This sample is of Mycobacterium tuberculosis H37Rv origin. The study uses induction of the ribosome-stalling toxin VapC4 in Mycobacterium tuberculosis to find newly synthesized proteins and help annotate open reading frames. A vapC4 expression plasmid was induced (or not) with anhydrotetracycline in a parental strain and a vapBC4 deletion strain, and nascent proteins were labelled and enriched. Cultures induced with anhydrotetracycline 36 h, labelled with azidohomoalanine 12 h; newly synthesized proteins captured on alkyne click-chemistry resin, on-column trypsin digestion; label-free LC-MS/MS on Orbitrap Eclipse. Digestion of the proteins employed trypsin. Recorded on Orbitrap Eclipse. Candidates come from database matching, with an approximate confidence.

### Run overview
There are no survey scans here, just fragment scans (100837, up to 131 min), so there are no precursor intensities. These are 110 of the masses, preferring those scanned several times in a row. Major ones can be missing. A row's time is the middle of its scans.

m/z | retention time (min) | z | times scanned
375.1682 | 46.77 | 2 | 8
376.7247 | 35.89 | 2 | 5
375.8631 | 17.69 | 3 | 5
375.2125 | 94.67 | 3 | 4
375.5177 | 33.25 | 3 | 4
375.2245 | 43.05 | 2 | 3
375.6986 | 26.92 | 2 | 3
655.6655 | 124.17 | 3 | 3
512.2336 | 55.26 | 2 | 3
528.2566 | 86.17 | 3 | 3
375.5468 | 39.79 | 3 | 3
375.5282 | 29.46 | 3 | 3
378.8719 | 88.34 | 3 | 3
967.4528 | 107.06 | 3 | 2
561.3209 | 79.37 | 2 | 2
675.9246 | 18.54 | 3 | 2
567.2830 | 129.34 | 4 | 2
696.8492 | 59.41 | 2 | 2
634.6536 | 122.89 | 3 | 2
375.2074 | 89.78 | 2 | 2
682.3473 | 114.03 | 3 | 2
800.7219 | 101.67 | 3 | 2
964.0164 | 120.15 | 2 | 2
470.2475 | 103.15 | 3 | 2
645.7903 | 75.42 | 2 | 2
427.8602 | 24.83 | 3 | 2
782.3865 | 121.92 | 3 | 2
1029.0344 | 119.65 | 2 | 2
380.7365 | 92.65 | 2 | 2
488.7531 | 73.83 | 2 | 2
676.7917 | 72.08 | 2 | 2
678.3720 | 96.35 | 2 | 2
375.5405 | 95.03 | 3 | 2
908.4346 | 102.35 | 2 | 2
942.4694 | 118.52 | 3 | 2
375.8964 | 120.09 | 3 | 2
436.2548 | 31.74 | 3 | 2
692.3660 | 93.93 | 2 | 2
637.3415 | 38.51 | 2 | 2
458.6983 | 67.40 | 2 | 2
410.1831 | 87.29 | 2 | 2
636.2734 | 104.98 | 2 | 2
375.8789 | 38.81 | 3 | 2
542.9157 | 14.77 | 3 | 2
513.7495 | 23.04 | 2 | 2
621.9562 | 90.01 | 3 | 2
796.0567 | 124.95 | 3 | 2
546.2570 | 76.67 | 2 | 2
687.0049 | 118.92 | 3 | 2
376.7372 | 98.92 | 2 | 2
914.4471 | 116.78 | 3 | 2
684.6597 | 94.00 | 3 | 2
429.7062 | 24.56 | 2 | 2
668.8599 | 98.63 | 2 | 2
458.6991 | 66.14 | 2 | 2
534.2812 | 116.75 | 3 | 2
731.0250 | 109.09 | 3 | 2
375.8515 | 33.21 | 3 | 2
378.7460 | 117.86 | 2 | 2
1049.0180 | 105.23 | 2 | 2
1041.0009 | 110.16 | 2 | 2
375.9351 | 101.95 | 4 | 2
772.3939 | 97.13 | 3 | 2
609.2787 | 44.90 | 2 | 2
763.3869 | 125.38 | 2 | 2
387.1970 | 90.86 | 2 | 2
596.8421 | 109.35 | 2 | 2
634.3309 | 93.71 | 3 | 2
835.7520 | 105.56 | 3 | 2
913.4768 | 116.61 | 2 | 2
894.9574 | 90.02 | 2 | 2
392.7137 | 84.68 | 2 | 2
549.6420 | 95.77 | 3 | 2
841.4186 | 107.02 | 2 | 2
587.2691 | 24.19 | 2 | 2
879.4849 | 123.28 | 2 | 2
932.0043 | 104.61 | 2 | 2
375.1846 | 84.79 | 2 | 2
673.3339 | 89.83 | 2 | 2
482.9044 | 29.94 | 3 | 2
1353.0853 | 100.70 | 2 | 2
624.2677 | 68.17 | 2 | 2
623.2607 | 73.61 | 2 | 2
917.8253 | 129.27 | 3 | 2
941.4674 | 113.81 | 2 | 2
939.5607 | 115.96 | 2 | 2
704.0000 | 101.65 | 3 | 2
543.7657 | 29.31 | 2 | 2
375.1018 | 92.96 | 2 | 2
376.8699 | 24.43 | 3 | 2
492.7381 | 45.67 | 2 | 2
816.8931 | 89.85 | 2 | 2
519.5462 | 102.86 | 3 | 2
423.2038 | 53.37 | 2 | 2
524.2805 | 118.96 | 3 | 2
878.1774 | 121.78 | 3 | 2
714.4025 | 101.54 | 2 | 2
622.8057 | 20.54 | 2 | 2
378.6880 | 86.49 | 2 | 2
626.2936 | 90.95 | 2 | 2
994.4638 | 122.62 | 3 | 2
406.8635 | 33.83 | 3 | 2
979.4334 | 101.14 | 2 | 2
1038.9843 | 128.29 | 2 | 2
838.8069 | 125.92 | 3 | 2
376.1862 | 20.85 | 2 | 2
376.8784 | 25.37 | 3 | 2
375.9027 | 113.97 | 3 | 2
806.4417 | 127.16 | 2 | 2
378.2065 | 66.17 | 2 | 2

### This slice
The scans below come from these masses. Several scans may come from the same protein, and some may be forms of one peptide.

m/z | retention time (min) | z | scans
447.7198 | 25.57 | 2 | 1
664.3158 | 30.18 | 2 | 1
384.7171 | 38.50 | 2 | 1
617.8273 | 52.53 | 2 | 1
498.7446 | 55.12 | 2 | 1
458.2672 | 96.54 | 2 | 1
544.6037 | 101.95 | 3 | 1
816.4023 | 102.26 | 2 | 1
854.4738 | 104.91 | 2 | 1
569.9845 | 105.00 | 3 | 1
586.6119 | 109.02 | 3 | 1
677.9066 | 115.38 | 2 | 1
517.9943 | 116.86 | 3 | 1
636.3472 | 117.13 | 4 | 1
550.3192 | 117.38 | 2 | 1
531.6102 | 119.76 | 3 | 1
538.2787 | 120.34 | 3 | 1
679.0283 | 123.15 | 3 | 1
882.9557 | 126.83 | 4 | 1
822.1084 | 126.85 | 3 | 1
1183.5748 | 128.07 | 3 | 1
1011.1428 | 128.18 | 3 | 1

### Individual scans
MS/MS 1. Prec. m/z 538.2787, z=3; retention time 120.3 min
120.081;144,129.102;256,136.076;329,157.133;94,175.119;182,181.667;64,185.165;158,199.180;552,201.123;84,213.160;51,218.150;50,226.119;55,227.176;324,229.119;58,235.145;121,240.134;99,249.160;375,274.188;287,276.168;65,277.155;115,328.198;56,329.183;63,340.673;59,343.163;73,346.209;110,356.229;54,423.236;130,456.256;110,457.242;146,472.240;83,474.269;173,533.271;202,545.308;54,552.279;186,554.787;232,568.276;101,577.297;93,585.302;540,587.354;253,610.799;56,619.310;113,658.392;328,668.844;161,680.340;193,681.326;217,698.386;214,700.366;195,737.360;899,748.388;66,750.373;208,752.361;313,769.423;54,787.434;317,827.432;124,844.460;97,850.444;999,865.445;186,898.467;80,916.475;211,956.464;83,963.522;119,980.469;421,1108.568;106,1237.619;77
Call: IYVEKDIAEEFTR, 0.99
Annotated peaks: 175.119 = y1, 276.168 = y2, 423.236 = y3, 552.279 = y4, 681.326 = y5, 752.361 = y6, 865.445 = y7, 980.469 = y8, 1108.568 = y9, 554.787 = y9++, 1237.619 = y10, 619.310 = y10++, 668.844 = y11++, 750.373 = y12++, 277.155 = b2, 748.388 = b6, 610.799 = y10-NH3++, 249.160 = a2, 472.240 = int(VEKD), 120.081 = imm F, 136.076 = imm Y

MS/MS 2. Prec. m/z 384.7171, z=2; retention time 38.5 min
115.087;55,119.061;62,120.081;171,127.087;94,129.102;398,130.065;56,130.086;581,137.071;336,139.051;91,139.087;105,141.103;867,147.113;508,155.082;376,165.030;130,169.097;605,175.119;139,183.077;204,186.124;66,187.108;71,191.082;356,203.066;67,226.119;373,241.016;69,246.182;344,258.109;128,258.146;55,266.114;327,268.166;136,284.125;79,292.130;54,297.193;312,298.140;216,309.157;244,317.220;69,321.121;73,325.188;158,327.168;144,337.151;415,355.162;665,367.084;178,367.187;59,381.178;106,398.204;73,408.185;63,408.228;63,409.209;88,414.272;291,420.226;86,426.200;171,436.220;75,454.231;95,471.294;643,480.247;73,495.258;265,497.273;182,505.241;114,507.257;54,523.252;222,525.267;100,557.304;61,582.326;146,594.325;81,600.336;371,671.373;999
Call: PADAGLPK, 0.85
Annotated peaks: 147.113 = y1, 414.272 = y4, 600.336 = y6, 671.373 = y7, 169.097 = b2, 284.125 = b3, 355.162 = b4, 525.267 = b6, 129.102 = y1-H2O, 130.086 = y1-NH3, 582.326 = y6-H2O, 266.114 = b3-H2O, 337.151 = b4-H2O, 507.257 = b6-H2O, 141.103 = a2, 327.168 = a4, 497.273 = a6, 258.109 = int(ADA), 268.166 = int(GLP)

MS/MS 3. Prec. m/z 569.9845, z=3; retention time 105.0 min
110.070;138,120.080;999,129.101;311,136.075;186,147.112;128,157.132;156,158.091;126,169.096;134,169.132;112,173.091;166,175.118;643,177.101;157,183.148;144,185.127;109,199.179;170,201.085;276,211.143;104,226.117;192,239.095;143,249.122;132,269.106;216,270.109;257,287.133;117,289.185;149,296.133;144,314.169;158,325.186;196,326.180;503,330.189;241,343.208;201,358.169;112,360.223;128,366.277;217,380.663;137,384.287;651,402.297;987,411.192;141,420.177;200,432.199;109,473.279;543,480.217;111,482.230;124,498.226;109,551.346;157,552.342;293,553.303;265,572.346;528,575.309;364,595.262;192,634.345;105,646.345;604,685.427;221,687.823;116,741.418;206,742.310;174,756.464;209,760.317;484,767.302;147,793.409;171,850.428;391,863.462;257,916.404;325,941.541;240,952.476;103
Call: AEILDPQGQAIVGALGR, 0.99
Annotated peaks: 175.118 = y1, 473.279 = y5, 572.346 = y6, 685.427 = y7, 756.464 = y8, 941.541 = y10, 201.085 = b2, 314.169 = b3, 158.091 = y1-NH3, 173.091 = a2, 411.192 = int(PQGQ), 482.230 = int(PQGQA)
Probable co-eluting peptide: TGHTTFDVGFANTAAAK, 3+, precursor 570.28. Ions: 147.112 = y1, 289.185 = y3, 296.133 = b3, 360.223 = y4, 498.226 = b5, 575.309 = y6, 646.345 = y7, 760.317 = b7, 793.409 = y8, 916.404 = b9

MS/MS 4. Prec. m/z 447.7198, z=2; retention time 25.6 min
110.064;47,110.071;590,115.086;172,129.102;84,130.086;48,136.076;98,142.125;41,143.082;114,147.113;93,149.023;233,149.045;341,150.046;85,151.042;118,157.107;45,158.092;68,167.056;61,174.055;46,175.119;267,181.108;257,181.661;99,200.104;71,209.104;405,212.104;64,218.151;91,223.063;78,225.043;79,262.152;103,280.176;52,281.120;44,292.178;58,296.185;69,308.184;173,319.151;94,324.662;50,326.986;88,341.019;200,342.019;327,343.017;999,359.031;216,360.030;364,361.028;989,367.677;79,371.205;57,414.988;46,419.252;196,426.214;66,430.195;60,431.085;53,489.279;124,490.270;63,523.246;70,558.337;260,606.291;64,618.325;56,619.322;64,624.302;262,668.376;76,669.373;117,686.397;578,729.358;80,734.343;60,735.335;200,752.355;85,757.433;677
Call: AAQTDW[+3.9949]AK, 0.40
Annotated peaks: 147.113 = y1, 218.151 = y2, 523.246 = y4, 624.302 = y5, 752.355 = y6, 143.082 = b2, 129.102 = y1-H2O, 130.086 = y1-NH3, 606.291 = y5-H2O, 734.343 = y6-H2O, 735.335 = y6-NH3, 367.677 = y6-H2O++, 115.086 = a2

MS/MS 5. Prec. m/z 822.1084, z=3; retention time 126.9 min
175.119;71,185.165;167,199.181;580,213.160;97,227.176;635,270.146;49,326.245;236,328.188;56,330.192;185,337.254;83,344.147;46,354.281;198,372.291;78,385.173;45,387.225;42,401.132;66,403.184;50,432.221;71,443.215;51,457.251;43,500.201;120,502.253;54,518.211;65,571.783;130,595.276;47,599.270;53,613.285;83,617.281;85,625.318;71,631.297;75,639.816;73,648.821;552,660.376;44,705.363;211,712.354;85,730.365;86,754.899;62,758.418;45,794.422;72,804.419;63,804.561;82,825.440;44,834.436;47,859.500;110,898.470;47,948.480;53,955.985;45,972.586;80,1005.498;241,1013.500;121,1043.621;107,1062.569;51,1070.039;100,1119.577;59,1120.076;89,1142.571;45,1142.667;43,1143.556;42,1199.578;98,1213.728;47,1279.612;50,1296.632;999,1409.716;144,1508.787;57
Call: LLVLDDSTVVLPGHGNSTTIGAER, 0.99
Annotated peaks: 175.119 = y1, 432.221 = y4, 834.436 = y8, 948.480 = y9, 1005.498 = y10, 1142.571 = y11, 571.783 = y11++, 1199.578 = y12, 1296.632 = y13, 648.821 = y13++, 1409.716 = y14, 705.363 = y14++, 1508.787 = y15, 754.899 = y15++, 898.470 = y18++, 955.985 = y19++, 1013.500 = y20++, 1070.039 = y21++, 1119.577 = y22++, 227.176 = b2, 326.245 = b3, 1279.612 = y13-NH3, 639.816 = y13-H2O++, 199.181 = a2, 185.165 = int(LV-CO), 213.160 = int(LV), 328.188 = int(VLD), 344.147 = int(LDD), 387.225 = int(STVV), 403.184 = int(DSTV), 443.215 = int(VLDD), 1120.076 = y22++ 13C

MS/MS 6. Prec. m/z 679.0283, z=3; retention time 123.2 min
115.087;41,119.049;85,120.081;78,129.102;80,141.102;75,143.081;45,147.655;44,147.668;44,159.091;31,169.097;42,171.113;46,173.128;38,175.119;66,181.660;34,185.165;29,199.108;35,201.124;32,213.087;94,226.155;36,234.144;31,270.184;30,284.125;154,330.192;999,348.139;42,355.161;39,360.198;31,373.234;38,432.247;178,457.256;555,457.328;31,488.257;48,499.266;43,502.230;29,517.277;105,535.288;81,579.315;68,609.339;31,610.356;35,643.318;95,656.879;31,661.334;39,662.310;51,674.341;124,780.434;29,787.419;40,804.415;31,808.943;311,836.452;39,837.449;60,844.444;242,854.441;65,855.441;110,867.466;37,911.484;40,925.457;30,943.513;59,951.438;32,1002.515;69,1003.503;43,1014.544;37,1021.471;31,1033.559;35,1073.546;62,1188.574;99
Call: AAASGATVLC[+57.0215]VSKDLPFAQK isolated at M+1, 0.40
Annotated peaks: 1033.559 = y9, 867.466 = y16++, 143.081 = b2, 129.102 = y1-H2O, 115.087 = a2, 120.081 = imm F

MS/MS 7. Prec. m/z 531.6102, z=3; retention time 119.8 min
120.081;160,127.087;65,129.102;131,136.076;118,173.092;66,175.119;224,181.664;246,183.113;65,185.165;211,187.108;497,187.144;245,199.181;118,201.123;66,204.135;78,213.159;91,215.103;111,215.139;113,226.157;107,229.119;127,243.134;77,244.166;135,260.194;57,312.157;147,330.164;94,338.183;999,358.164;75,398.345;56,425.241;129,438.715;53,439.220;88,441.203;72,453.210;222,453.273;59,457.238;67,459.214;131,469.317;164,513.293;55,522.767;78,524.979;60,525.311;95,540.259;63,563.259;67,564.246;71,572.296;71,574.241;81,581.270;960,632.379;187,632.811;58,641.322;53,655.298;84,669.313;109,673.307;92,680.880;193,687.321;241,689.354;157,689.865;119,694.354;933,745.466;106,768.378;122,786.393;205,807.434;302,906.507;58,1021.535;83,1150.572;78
Call: LDTLEDVLIQDYR, 0.99
Annotated peaks: 175.119 = y1, 338.183 = y2, 453.210 = y3, 581.270 = y4, 694.354 = y5, 807.434 = y6, 906.507 = y7, 1021.535 = y8, 1150.572 = y9, 229.119 = b2, 330.164 = b3, 572.296 = b5, 687.321 = b6, 786.393 = b7, 563.259 = y4-H2O, 564.246 = y4-NH3, 312.157 = b3-H2O, 425.241 = b4-H2O, 669.313 = b6-H2O, 768.378 = b7-H2O, 201.123 = a2, 185.165 = int(VL-CO), 187.108 = int(DV-CO), 187.144 = int(TL-CO), 213.159 = int(VL), 215.103 = int(DV), 215.139 = int(TL), 243.134 = int(LE), 358.164 = int(LED), 136.076 = imm Y

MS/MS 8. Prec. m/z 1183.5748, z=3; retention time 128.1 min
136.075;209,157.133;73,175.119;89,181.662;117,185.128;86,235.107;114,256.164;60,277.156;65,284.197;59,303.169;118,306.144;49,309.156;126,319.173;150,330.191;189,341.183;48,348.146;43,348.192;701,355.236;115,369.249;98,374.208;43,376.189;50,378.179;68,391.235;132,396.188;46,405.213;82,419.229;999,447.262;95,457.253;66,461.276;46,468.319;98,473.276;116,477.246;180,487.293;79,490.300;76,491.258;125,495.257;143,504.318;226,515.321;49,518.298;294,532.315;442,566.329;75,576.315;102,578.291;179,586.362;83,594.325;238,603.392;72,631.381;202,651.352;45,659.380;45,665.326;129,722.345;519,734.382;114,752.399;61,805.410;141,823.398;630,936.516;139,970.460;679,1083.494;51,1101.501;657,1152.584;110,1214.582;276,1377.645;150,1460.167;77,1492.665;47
Call: ALYAIVPGPGSVVGTAITDNC[+57.0215]DYLMFTGSSATGSR, 0.99
Annotated peaks: 175.119 = y1, 319.173 = y3, 491.258 = y5, 578.291 = y6, 665.326 = y7, 722.345 = y8, 823.398 = y9, 970.460 = y10, 1101.501 = y11, 1214.582 = y12, 1377.645 = y13, 1492.665 = y14, 185.128 = b2, 348.192 = b3, 419.229 = b4, 532.315 = b5, 631.381 = b6, 1083.494 = y11-H2O, 157.133 = a2, 391.235 = a4, 504.318 = a5, 235.107 = int(YA), 256.164 = int(VVG), 277.156 = int(LY), 284.197 = int(AIV), 306.144 = int(FTG), 309.156 = int(PGPG), 341.183 = int(PGSV), 396.188 = int(PGPGS), 447.262 = int(YAIV), 461.276 = int(LYAI), 495.257 = int(PGPGSV), 136.075 = imm Y

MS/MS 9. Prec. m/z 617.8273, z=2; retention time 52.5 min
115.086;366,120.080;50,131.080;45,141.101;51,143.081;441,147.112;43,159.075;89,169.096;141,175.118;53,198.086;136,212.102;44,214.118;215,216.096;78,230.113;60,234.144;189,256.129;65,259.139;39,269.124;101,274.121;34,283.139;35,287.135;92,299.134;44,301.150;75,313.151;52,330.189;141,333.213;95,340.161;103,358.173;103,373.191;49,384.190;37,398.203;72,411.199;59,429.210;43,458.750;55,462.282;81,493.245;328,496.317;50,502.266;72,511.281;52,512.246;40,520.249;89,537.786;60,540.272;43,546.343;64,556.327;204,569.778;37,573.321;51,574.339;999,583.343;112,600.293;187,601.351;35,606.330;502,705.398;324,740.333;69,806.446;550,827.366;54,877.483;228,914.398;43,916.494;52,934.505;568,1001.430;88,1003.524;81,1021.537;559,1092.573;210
Call: AAASGATVLC[+57.0215]VSK, 0.99
Annotated peaks: 147.112 = y1, 234.144 = y2, 333.213 = y3, 493.245 = y4, 606.330 = y5, 705.398 = y6, 806.446 = y7, 877.483 = y8, 934.505 = y9, 1021.537 = y10, 1092.573 = y11, 143.081 = b2, 214.118 = b3, 301.150 = b4, 358.173 = b5, 429.210 = b6, 916.494 = y9-H2O, 458.750 = y9-H2O++, 1003.524 = y10-H2O, 502.266 = y10-H2O++, 537.786 = y11-H2O++, 283.139 = b4-H2O, 340.161 = b5-H2O, 411.199 = b6-H2O, 512.246 = b7-H2O, 115.086 = a2, 131.080 = int(AS-CO), 159.075 = int(AS), 198.086 = int(ASG-H2O), 212.102 = int(AAS-H2O), 216.096 = int(ASG), 230.113 = int(AAS), 274.121 = int(LC[+57.0215]), 287.135 = int(AASG), 373.191 = int(VLC[+57.0215])
Probable co-eluting peptide: FSSSSGYGGGSSR, 2+, precursor 618.27. Ions: 175.118 = y1, 520.249 = y6, 740.333 = y8, 827.366 = y9, 914.398 = y10, 1001.430 = y11

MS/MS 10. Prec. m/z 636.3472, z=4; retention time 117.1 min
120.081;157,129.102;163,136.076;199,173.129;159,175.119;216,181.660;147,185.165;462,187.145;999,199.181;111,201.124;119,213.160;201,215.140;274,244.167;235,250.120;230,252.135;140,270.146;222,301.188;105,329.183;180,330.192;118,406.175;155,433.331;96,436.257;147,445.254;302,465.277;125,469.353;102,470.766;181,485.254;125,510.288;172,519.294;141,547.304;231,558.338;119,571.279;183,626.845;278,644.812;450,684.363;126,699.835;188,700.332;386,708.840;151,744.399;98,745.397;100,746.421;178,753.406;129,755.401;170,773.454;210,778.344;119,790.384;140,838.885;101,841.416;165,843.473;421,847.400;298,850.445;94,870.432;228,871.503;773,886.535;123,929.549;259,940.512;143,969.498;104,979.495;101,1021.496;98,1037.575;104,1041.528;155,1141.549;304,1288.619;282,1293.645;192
Call: IVTGGVESALAAHAVEPPPSTLAAQR, 0.90
Annotated peaks: 175.119 = y1, 445.254 = y4, 558.338 = y5, 330.192 = y6++, 746.421 = y7, 843.473 = y8, 940.512 = y9, 470.766 = y9++, 1037.575 = y10, 519.294 = y10++, 213.160 = b2, 753.406 = b16++, 850.445 = b18++, 510.288 = y10-H2O++, 744.399 = b16-H2O++, 185.165 = a2
Probable co-eluting peptide: TINYQFGDVDAHGAMIR, 3+, precursor 636.64. Ions: 215.140 = b2, 329.183 = b3, 547.304 = y5, 684.363 = y6, 755.401 = y7, 870.432 = y8, 969.498 = y9, 1141.549 = y11, 1288.619 = y12

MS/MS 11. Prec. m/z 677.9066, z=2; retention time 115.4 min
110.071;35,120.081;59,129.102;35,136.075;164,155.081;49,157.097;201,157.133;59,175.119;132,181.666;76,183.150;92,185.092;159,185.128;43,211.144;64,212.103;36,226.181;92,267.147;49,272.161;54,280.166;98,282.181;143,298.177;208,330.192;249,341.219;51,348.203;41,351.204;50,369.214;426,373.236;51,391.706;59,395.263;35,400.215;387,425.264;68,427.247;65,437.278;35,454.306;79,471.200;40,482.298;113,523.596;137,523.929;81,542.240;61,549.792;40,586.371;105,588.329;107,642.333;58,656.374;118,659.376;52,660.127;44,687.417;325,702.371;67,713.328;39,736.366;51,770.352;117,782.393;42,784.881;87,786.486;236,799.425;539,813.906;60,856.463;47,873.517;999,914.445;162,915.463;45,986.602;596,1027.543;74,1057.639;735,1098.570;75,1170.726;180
Call: SPIALSVTLQAVR, 0.99
Annotated peaks: 175.119 = y1, 586.371 = y5, 687.417 = y6, 786.486 = y7, 873.517 = y8, 986.602 = y9, 1057.639 = y10, 1170.726 = y11, 185.092 = b2, 298.177 = b3, 369.214 = b4, 482.298 = b5, 280.166 = b3-H2O, 351.204 = b4-H2O, 157.097 = a2, 341.219 = a4, 454.306 = a5, 157.133 = int(IA-CO), 183.150 = int(PI-CO), 185.128 = int(IA), 211.144 = int(PI), 272.161 = int(ALS), 282.181 = int(PIA), 395.263 = int(PIAL)

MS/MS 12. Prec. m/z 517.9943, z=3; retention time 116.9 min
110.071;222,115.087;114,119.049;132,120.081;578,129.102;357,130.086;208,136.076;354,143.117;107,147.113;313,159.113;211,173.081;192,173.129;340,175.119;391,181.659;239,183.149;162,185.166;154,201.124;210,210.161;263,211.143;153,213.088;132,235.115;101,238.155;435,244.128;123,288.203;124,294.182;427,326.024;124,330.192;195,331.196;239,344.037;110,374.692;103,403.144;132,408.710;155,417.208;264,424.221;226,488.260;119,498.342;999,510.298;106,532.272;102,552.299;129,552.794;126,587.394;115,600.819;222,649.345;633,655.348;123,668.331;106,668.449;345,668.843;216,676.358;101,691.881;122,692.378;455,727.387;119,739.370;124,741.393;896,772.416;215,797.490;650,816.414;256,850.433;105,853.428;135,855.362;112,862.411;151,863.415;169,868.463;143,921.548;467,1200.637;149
Call: no confident match

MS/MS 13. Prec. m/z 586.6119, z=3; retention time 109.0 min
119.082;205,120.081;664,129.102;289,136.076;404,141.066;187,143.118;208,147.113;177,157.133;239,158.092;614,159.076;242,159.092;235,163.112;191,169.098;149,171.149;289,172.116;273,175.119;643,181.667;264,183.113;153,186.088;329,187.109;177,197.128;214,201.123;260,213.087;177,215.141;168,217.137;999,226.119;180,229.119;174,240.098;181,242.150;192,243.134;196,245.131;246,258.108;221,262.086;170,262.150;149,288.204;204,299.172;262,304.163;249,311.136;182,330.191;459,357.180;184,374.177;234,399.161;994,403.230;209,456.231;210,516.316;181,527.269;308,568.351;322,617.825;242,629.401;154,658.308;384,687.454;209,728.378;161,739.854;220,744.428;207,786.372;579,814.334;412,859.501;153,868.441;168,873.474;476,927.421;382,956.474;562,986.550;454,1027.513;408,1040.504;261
Call: TC[+57.0215]QIDVLIEEHDER isolated at M+1, 0.90
Annotated peaks: 175.119 = y1, 304.163 = y2, 814.334 = y6, 927.421 = y7, 1040.504 = y8, 262.086 = b2, 158.092 = y1-NH3, 399.161 = y6-NH3++, 739.854 = y12-NH3++, 357.180 = int(QID)

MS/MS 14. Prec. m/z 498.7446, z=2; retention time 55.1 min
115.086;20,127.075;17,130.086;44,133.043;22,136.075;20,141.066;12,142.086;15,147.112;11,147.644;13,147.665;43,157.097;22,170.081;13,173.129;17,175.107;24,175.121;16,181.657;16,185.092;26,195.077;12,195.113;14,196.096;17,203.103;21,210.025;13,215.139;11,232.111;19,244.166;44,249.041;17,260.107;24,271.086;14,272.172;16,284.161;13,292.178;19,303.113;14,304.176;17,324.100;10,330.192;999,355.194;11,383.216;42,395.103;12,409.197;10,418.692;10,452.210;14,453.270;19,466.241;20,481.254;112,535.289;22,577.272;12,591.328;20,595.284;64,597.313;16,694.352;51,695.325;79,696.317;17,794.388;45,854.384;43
Call: TTVC[+57.0215]YQPK, 0.99
Annotated peaks: 147.112 = y1, 244.166 = y2, 535.289 = y4, 695.325 = y5, 794.388 = y6, 203.103 = b2, 130.086 = y1-NH3, 355.194 = y3-NH3, 185.092 = b2-H2O, 284.161 = b3-H2O, 175.107 = a2, 133.043 = imm C(cam), 136.075 = imm Y
Probable co-eluting peptide: AAC[+57.0215]VEQYR, 2+, precursor 498.73. Ions: 175.121 = y1, 303.113 = b3, 466.241 = y3, 595.284 = y4, 694.352 = y5, 854.384 = y6

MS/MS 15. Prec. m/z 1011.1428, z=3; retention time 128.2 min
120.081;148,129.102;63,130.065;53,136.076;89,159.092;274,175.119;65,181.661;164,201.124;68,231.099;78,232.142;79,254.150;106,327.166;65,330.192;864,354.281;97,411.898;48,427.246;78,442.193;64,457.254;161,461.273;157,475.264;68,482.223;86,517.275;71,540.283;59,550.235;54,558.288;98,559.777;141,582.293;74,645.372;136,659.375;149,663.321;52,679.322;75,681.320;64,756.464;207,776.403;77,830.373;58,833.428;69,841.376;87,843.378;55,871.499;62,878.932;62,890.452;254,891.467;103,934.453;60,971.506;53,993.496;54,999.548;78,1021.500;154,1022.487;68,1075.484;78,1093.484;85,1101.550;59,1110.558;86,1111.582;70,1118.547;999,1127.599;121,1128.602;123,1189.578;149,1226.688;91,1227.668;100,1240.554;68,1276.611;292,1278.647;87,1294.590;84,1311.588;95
Call: SGTVNVDEGYAFAWGSLSAPMGGMGLSGVGR isolated at M+1, 0.99
Annotated peaks: 175.119 = y1, 232.142 = y2, 475.264 = y5, 645.372 = y7, 776.403 = y8, 833.428 = y9, 890.452 = y10, 1021.500 = y11, 1118.547 = y12, 559.777 = y12++, 1189.578 = y13, 1276.611 = y14, 558.288 = b6, 1093.484 = b11, 1240.554 = b12, 1311.588 = b13, 457.254 = y5-H2O, 327.166 = b4-H2O, 442.193 = b5-NH3, 540.283 = b6-H2O, 841.376 = b9-H2O, 1075.484 = b11-H2O, 201.124 = int(TV), 120.081 = imm F, 136.076 = imm Y, 159.092 = imm W

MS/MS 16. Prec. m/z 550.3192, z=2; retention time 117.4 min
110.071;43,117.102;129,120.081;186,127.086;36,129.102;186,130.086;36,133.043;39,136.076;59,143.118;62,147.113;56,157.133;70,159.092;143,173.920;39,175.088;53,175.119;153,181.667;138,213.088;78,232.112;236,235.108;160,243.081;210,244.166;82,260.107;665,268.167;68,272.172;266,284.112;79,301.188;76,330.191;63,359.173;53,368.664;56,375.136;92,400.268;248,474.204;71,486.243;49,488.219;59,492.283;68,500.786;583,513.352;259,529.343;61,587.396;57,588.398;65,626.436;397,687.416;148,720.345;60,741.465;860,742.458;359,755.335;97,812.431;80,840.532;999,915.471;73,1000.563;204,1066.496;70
Call: VC[+57.0215]VDLLKPR, 0.99
Annotated peaks: 175.119 = y1, 272.172 = y2, 400.268 = y3, 513.352 = y4, 626.436 = y5, 741.465 = y6, 840.532 = y7, 1000.563 = y8, 500.786 = y8++, 260.107 = b2, 359.173 = b3, 474.204 = b4, 232.112 = a2, 375.136 = int(C[+57.0215]VD), 488.219 = int(C[+57.0215]VDL), 133.043 = imm C(cam)

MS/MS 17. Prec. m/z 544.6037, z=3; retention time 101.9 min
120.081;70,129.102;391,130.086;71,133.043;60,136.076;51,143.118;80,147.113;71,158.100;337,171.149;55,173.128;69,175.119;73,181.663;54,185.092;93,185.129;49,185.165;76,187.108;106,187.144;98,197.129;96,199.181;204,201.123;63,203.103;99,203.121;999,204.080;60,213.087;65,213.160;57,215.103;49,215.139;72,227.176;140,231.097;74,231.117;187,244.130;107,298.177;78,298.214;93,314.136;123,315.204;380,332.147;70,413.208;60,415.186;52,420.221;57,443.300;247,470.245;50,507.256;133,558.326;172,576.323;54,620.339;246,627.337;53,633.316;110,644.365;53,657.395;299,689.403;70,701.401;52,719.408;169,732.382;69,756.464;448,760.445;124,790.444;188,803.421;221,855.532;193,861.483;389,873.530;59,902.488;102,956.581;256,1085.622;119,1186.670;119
Call: GLC[+57.0215]AGGDVVAVYHSAR, 0.90
Annotated peaks: 175.119 = y1, 470.245 = y4, 633.316 = y5, 732.382 = y6, 803.421 = y7, 902.488 = y8, 143.118 = a2, 133.043 = imm C(cam), 136.076 = imm Y
Probable co-eluting peptide: MVLTTETVVVDKPAK, 3+, precursor 544.31. Ions: 147.113 = y1, 231.117 = b2, 315.204 = y3, 443.300 = y4, 558.326 = y5, 657.395 = y6, 756.464 = y7, 855.532 = y8, 956.581 = y9, 1085.622 = y10, 1186.670 = y11

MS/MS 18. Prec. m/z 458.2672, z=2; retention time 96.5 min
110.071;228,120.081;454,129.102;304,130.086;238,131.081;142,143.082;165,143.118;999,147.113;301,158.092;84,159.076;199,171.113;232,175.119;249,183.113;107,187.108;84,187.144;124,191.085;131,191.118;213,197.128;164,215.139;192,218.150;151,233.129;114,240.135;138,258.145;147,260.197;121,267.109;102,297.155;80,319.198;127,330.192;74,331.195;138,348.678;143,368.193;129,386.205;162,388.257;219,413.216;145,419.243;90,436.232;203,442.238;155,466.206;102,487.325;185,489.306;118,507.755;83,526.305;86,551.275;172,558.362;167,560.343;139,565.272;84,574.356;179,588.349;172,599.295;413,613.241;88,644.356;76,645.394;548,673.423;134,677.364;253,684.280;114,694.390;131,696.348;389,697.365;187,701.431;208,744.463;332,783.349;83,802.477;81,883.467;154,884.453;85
Call: GANLDKVAK, 0.70
Annotated peaks: 147.113 = y1, 218.150 = y2, 560.343 = y5, 673.423 = y6, 129.102 = y1-H2O, 130.086 = y1-NH3

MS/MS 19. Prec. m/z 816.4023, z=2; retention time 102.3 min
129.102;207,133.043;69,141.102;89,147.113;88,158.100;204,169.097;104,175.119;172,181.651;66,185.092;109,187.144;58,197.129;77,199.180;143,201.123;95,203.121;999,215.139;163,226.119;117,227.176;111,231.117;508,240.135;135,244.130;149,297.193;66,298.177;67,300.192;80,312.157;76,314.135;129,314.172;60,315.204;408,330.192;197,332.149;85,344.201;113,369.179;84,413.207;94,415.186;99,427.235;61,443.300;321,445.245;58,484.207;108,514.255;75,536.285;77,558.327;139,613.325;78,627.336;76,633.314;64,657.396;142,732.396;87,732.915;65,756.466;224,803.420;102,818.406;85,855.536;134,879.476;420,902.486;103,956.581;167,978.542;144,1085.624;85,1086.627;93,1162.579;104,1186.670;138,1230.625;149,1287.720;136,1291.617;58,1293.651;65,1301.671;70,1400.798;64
The same neutral mass as scan 17, in a different charge state and at about the same time. Recurring here: that scan's y1, y5, y6, y7 and y8.
Call: GLC[+57.0215]AGGDVVAVYHSAR, 0.90
Annotated peaks: 175.119 = y1, 633.314 = y5, 732.396 = y6, 803.420 = y7, 902.486 = y8, 1230.625 = y12, 1301.671 = y13, 1162.579 = b12, 133.043 = imm C(cam)
Probable co-eluting peptide: MVLTTETVVVDKPAK, 2+, precursor 815.96. Ions: 147.113 = y1, 231.117 = b2, 315.204 = y3, 344.201 = b3, 443.300 = y4, 558.327 = y5, 657.396 = y6, 756.466 = y7, 855.536 = y8, 956.581 = y9, 1085.624 = y10, 1186.670 = y11, 1287.720 = y12

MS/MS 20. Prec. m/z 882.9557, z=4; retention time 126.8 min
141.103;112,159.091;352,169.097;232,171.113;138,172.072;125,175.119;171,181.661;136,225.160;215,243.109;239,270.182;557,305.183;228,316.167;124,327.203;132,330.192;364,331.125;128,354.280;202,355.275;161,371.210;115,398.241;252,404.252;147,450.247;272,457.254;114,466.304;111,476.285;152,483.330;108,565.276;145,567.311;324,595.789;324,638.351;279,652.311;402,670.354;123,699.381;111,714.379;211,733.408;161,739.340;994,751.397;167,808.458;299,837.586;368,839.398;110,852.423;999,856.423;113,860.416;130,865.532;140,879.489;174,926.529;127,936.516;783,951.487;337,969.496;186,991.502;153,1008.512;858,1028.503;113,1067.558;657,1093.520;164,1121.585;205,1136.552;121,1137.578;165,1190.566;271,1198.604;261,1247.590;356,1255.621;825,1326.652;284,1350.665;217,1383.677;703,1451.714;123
Call: GNAINTVGELPAVGSPAPAFTLTGGDLGVISSDQFR, 0.90
Annotated peaks: 175.119 = y1, 450.247 = y3, 565.276 = y4, 652.311 = y5, 739.340 = y6, 852.423 = y7, 951.487 = y8, 1008.512 = y9, 1121.585 = y10, 1350.665 = y13, 1451.714 = y14, 172.072 = b2, 243.109 = b3, 670.354 = b7, 856.423 = b9, 969.496 = b10, 1137.578 = b12, 839.398 = b9-NH3, 270.182 = int(LGV), 316.167 = int(PAF), 331.125 = int(SDQ)

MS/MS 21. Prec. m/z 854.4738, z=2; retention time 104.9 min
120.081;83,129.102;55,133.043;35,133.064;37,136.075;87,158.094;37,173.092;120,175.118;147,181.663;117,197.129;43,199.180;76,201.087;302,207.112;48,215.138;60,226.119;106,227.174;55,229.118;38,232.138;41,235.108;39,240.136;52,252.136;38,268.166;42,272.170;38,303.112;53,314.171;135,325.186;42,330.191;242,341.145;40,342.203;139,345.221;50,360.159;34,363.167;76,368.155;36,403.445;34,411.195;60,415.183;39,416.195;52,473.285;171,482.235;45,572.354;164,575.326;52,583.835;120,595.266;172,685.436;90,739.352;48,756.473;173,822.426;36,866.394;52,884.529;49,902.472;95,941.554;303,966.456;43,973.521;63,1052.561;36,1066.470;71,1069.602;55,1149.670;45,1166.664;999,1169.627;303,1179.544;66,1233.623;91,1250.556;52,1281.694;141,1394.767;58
The same neutral mass as scan 3, at another charge and at about the same time. The peaks in common include that scan's b2, b3, y1, y5, y6, y7, y8 and y10.
Call: AEILDPQGQAIVGALGR, 0.99
Annotated peaks: 175.118 = y1, 232.138 = y2, 345.221 = y3, 473.285 = y5, 572.354 = y6, 685.436 = y7, 756.473 = y8, 884.529 = y9, 941.554 = y10, 1069.602 = y11, 1166.664 = y12, 583.835 = y12++, 1281.694 = y13, 1394.767 = y14, 201.087 = b2, 314.171 = b3, 158.094 = y1-NH3, 575.326 = y12-NH3++, 173.092 = a2, 199.180 = int(IL-CO), 226.119 = int(PQ), 227.174 = int(IL), 229.118 = int(LD), 341.145 = int(DPQ), 342.203 = int(ILD), 482.235 = int(PQGQA)

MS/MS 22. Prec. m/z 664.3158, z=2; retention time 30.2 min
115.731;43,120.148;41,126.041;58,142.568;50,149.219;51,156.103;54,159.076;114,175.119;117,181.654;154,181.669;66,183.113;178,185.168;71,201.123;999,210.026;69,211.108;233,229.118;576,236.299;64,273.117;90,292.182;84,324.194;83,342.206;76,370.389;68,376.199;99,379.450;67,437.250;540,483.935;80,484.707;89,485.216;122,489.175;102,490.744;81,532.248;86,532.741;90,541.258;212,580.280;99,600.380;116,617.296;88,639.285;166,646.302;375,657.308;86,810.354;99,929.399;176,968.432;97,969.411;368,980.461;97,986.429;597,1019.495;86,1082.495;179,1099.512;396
Call: EVLGGQSHTAGNGT, 0.80
Annotated peaks: 929.399 = y10, 986.429 = y11, 1099.512 = y12, 229.118 = b2, 342.206 = b3, 490.744 = b10++, 159.076 = y2-H2O, 273.117 = y3-H2O, 639.285 = y7-H2O, 968.432 = y11-H2O, 969.411 = y11-NH3, 484.707 = y11-H2O++, 1082.495 = y12-NH3, 541.258 = y12-H2O++, 211.108 = b2-H2O, 324.194 = b3-H2O, 1019.495 = b11-H2O, 201.123 = a2

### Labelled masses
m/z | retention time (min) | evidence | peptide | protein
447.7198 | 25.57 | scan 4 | AAQTDW[+3.9949]AK (only a guess) | gabD2, if the peptide is right
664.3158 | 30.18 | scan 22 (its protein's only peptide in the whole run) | EVLGGQSHTAGNGT (uncertain) | Rv3488, if the peptide is right (rests on one peptide)
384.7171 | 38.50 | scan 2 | PADAGLPK | -
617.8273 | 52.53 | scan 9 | AAASGATVLC[+57.0215]VSK | tpx
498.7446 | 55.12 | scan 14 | TTVC[+57.0215]YQPK | gabD2
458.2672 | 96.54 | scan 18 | GANLDKVAK (uncertain) | gabD2, if the peptide is right
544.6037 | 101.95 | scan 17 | GLC[+57.0215]AGGDVVAVYHSAR | echA9
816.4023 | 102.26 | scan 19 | GLC[+57.0215]AGGDVVAVYHSAR | echA9
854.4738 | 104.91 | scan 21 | AEILDPQGQAIVGALGR | purS
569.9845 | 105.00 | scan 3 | AEILDPQGQAIVGALGR | purS
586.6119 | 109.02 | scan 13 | TC[+57.0215]QIDVLIEEHDER isolated at M+1 | Rv2632c
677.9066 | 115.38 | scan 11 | SPIALSVTLQAVR | echA9
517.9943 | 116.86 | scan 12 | unassigned | -
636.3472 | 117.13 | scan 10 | IVTGGVESALAAHAVEPPPSTLAAQR | echA9
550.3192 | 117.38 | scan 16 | VC[+57.0215]VDLLKPR | gabD2
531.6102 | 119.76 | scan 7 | LDTLEDVLIQDYR | echA9
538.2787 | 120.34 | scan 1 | IYVEKDIAEEFTR | gabD2
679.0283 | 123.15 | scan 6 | AAASGATVLC[+57.0215]VSKDLPFAQK isolated at M+1 (only a guess) | tpx, if the peptide is right
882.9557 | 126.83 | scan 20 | GNAINTVGELPAVGSPAPAFTLTGGDLGVISSDQFR | tpx
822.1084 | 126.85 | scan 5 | LLVLDDSTVVLPGHGNSTTIGAER | Rv2581c
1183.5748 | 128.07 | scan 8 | ALYAIVPGPGSVVGTAITDNC[+57.0215]DYLMFTGSSATGSR | gabD2
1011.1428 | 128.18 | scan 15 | SGTVNVDEGYAFAWGSLSAPMGGMGLSGVGR isolated at M+1 | gabD2

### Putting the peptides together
- Scans 1, 8, 14, 15 and 16: 5 peptides of Putative succinate-semialdehyde dehydrogenase [NADP(+)] 2 (gabD2, P9WNX7). These scans cover residues 121-129, 141-148, 205-239, 294-306 and 435-465 of its 518 residues. Scans 4 and 18 may belong here too.
- Scans 7, 10, 11, 17 and 19: 4 peptides of 3-hydroxyisobutyryl-CoA hydrolase (echA9, O53419). These scans cover residues 63-78, 199-224, 262-274 and 279-291 of its 345 residues.
- Scans 9 and 20: 2 peptides of Thiol peroxidase (tpx, P9WG35). These scans cover residues 8-43 and 71-83 of its 165 residues. Scan 6 may belong here too.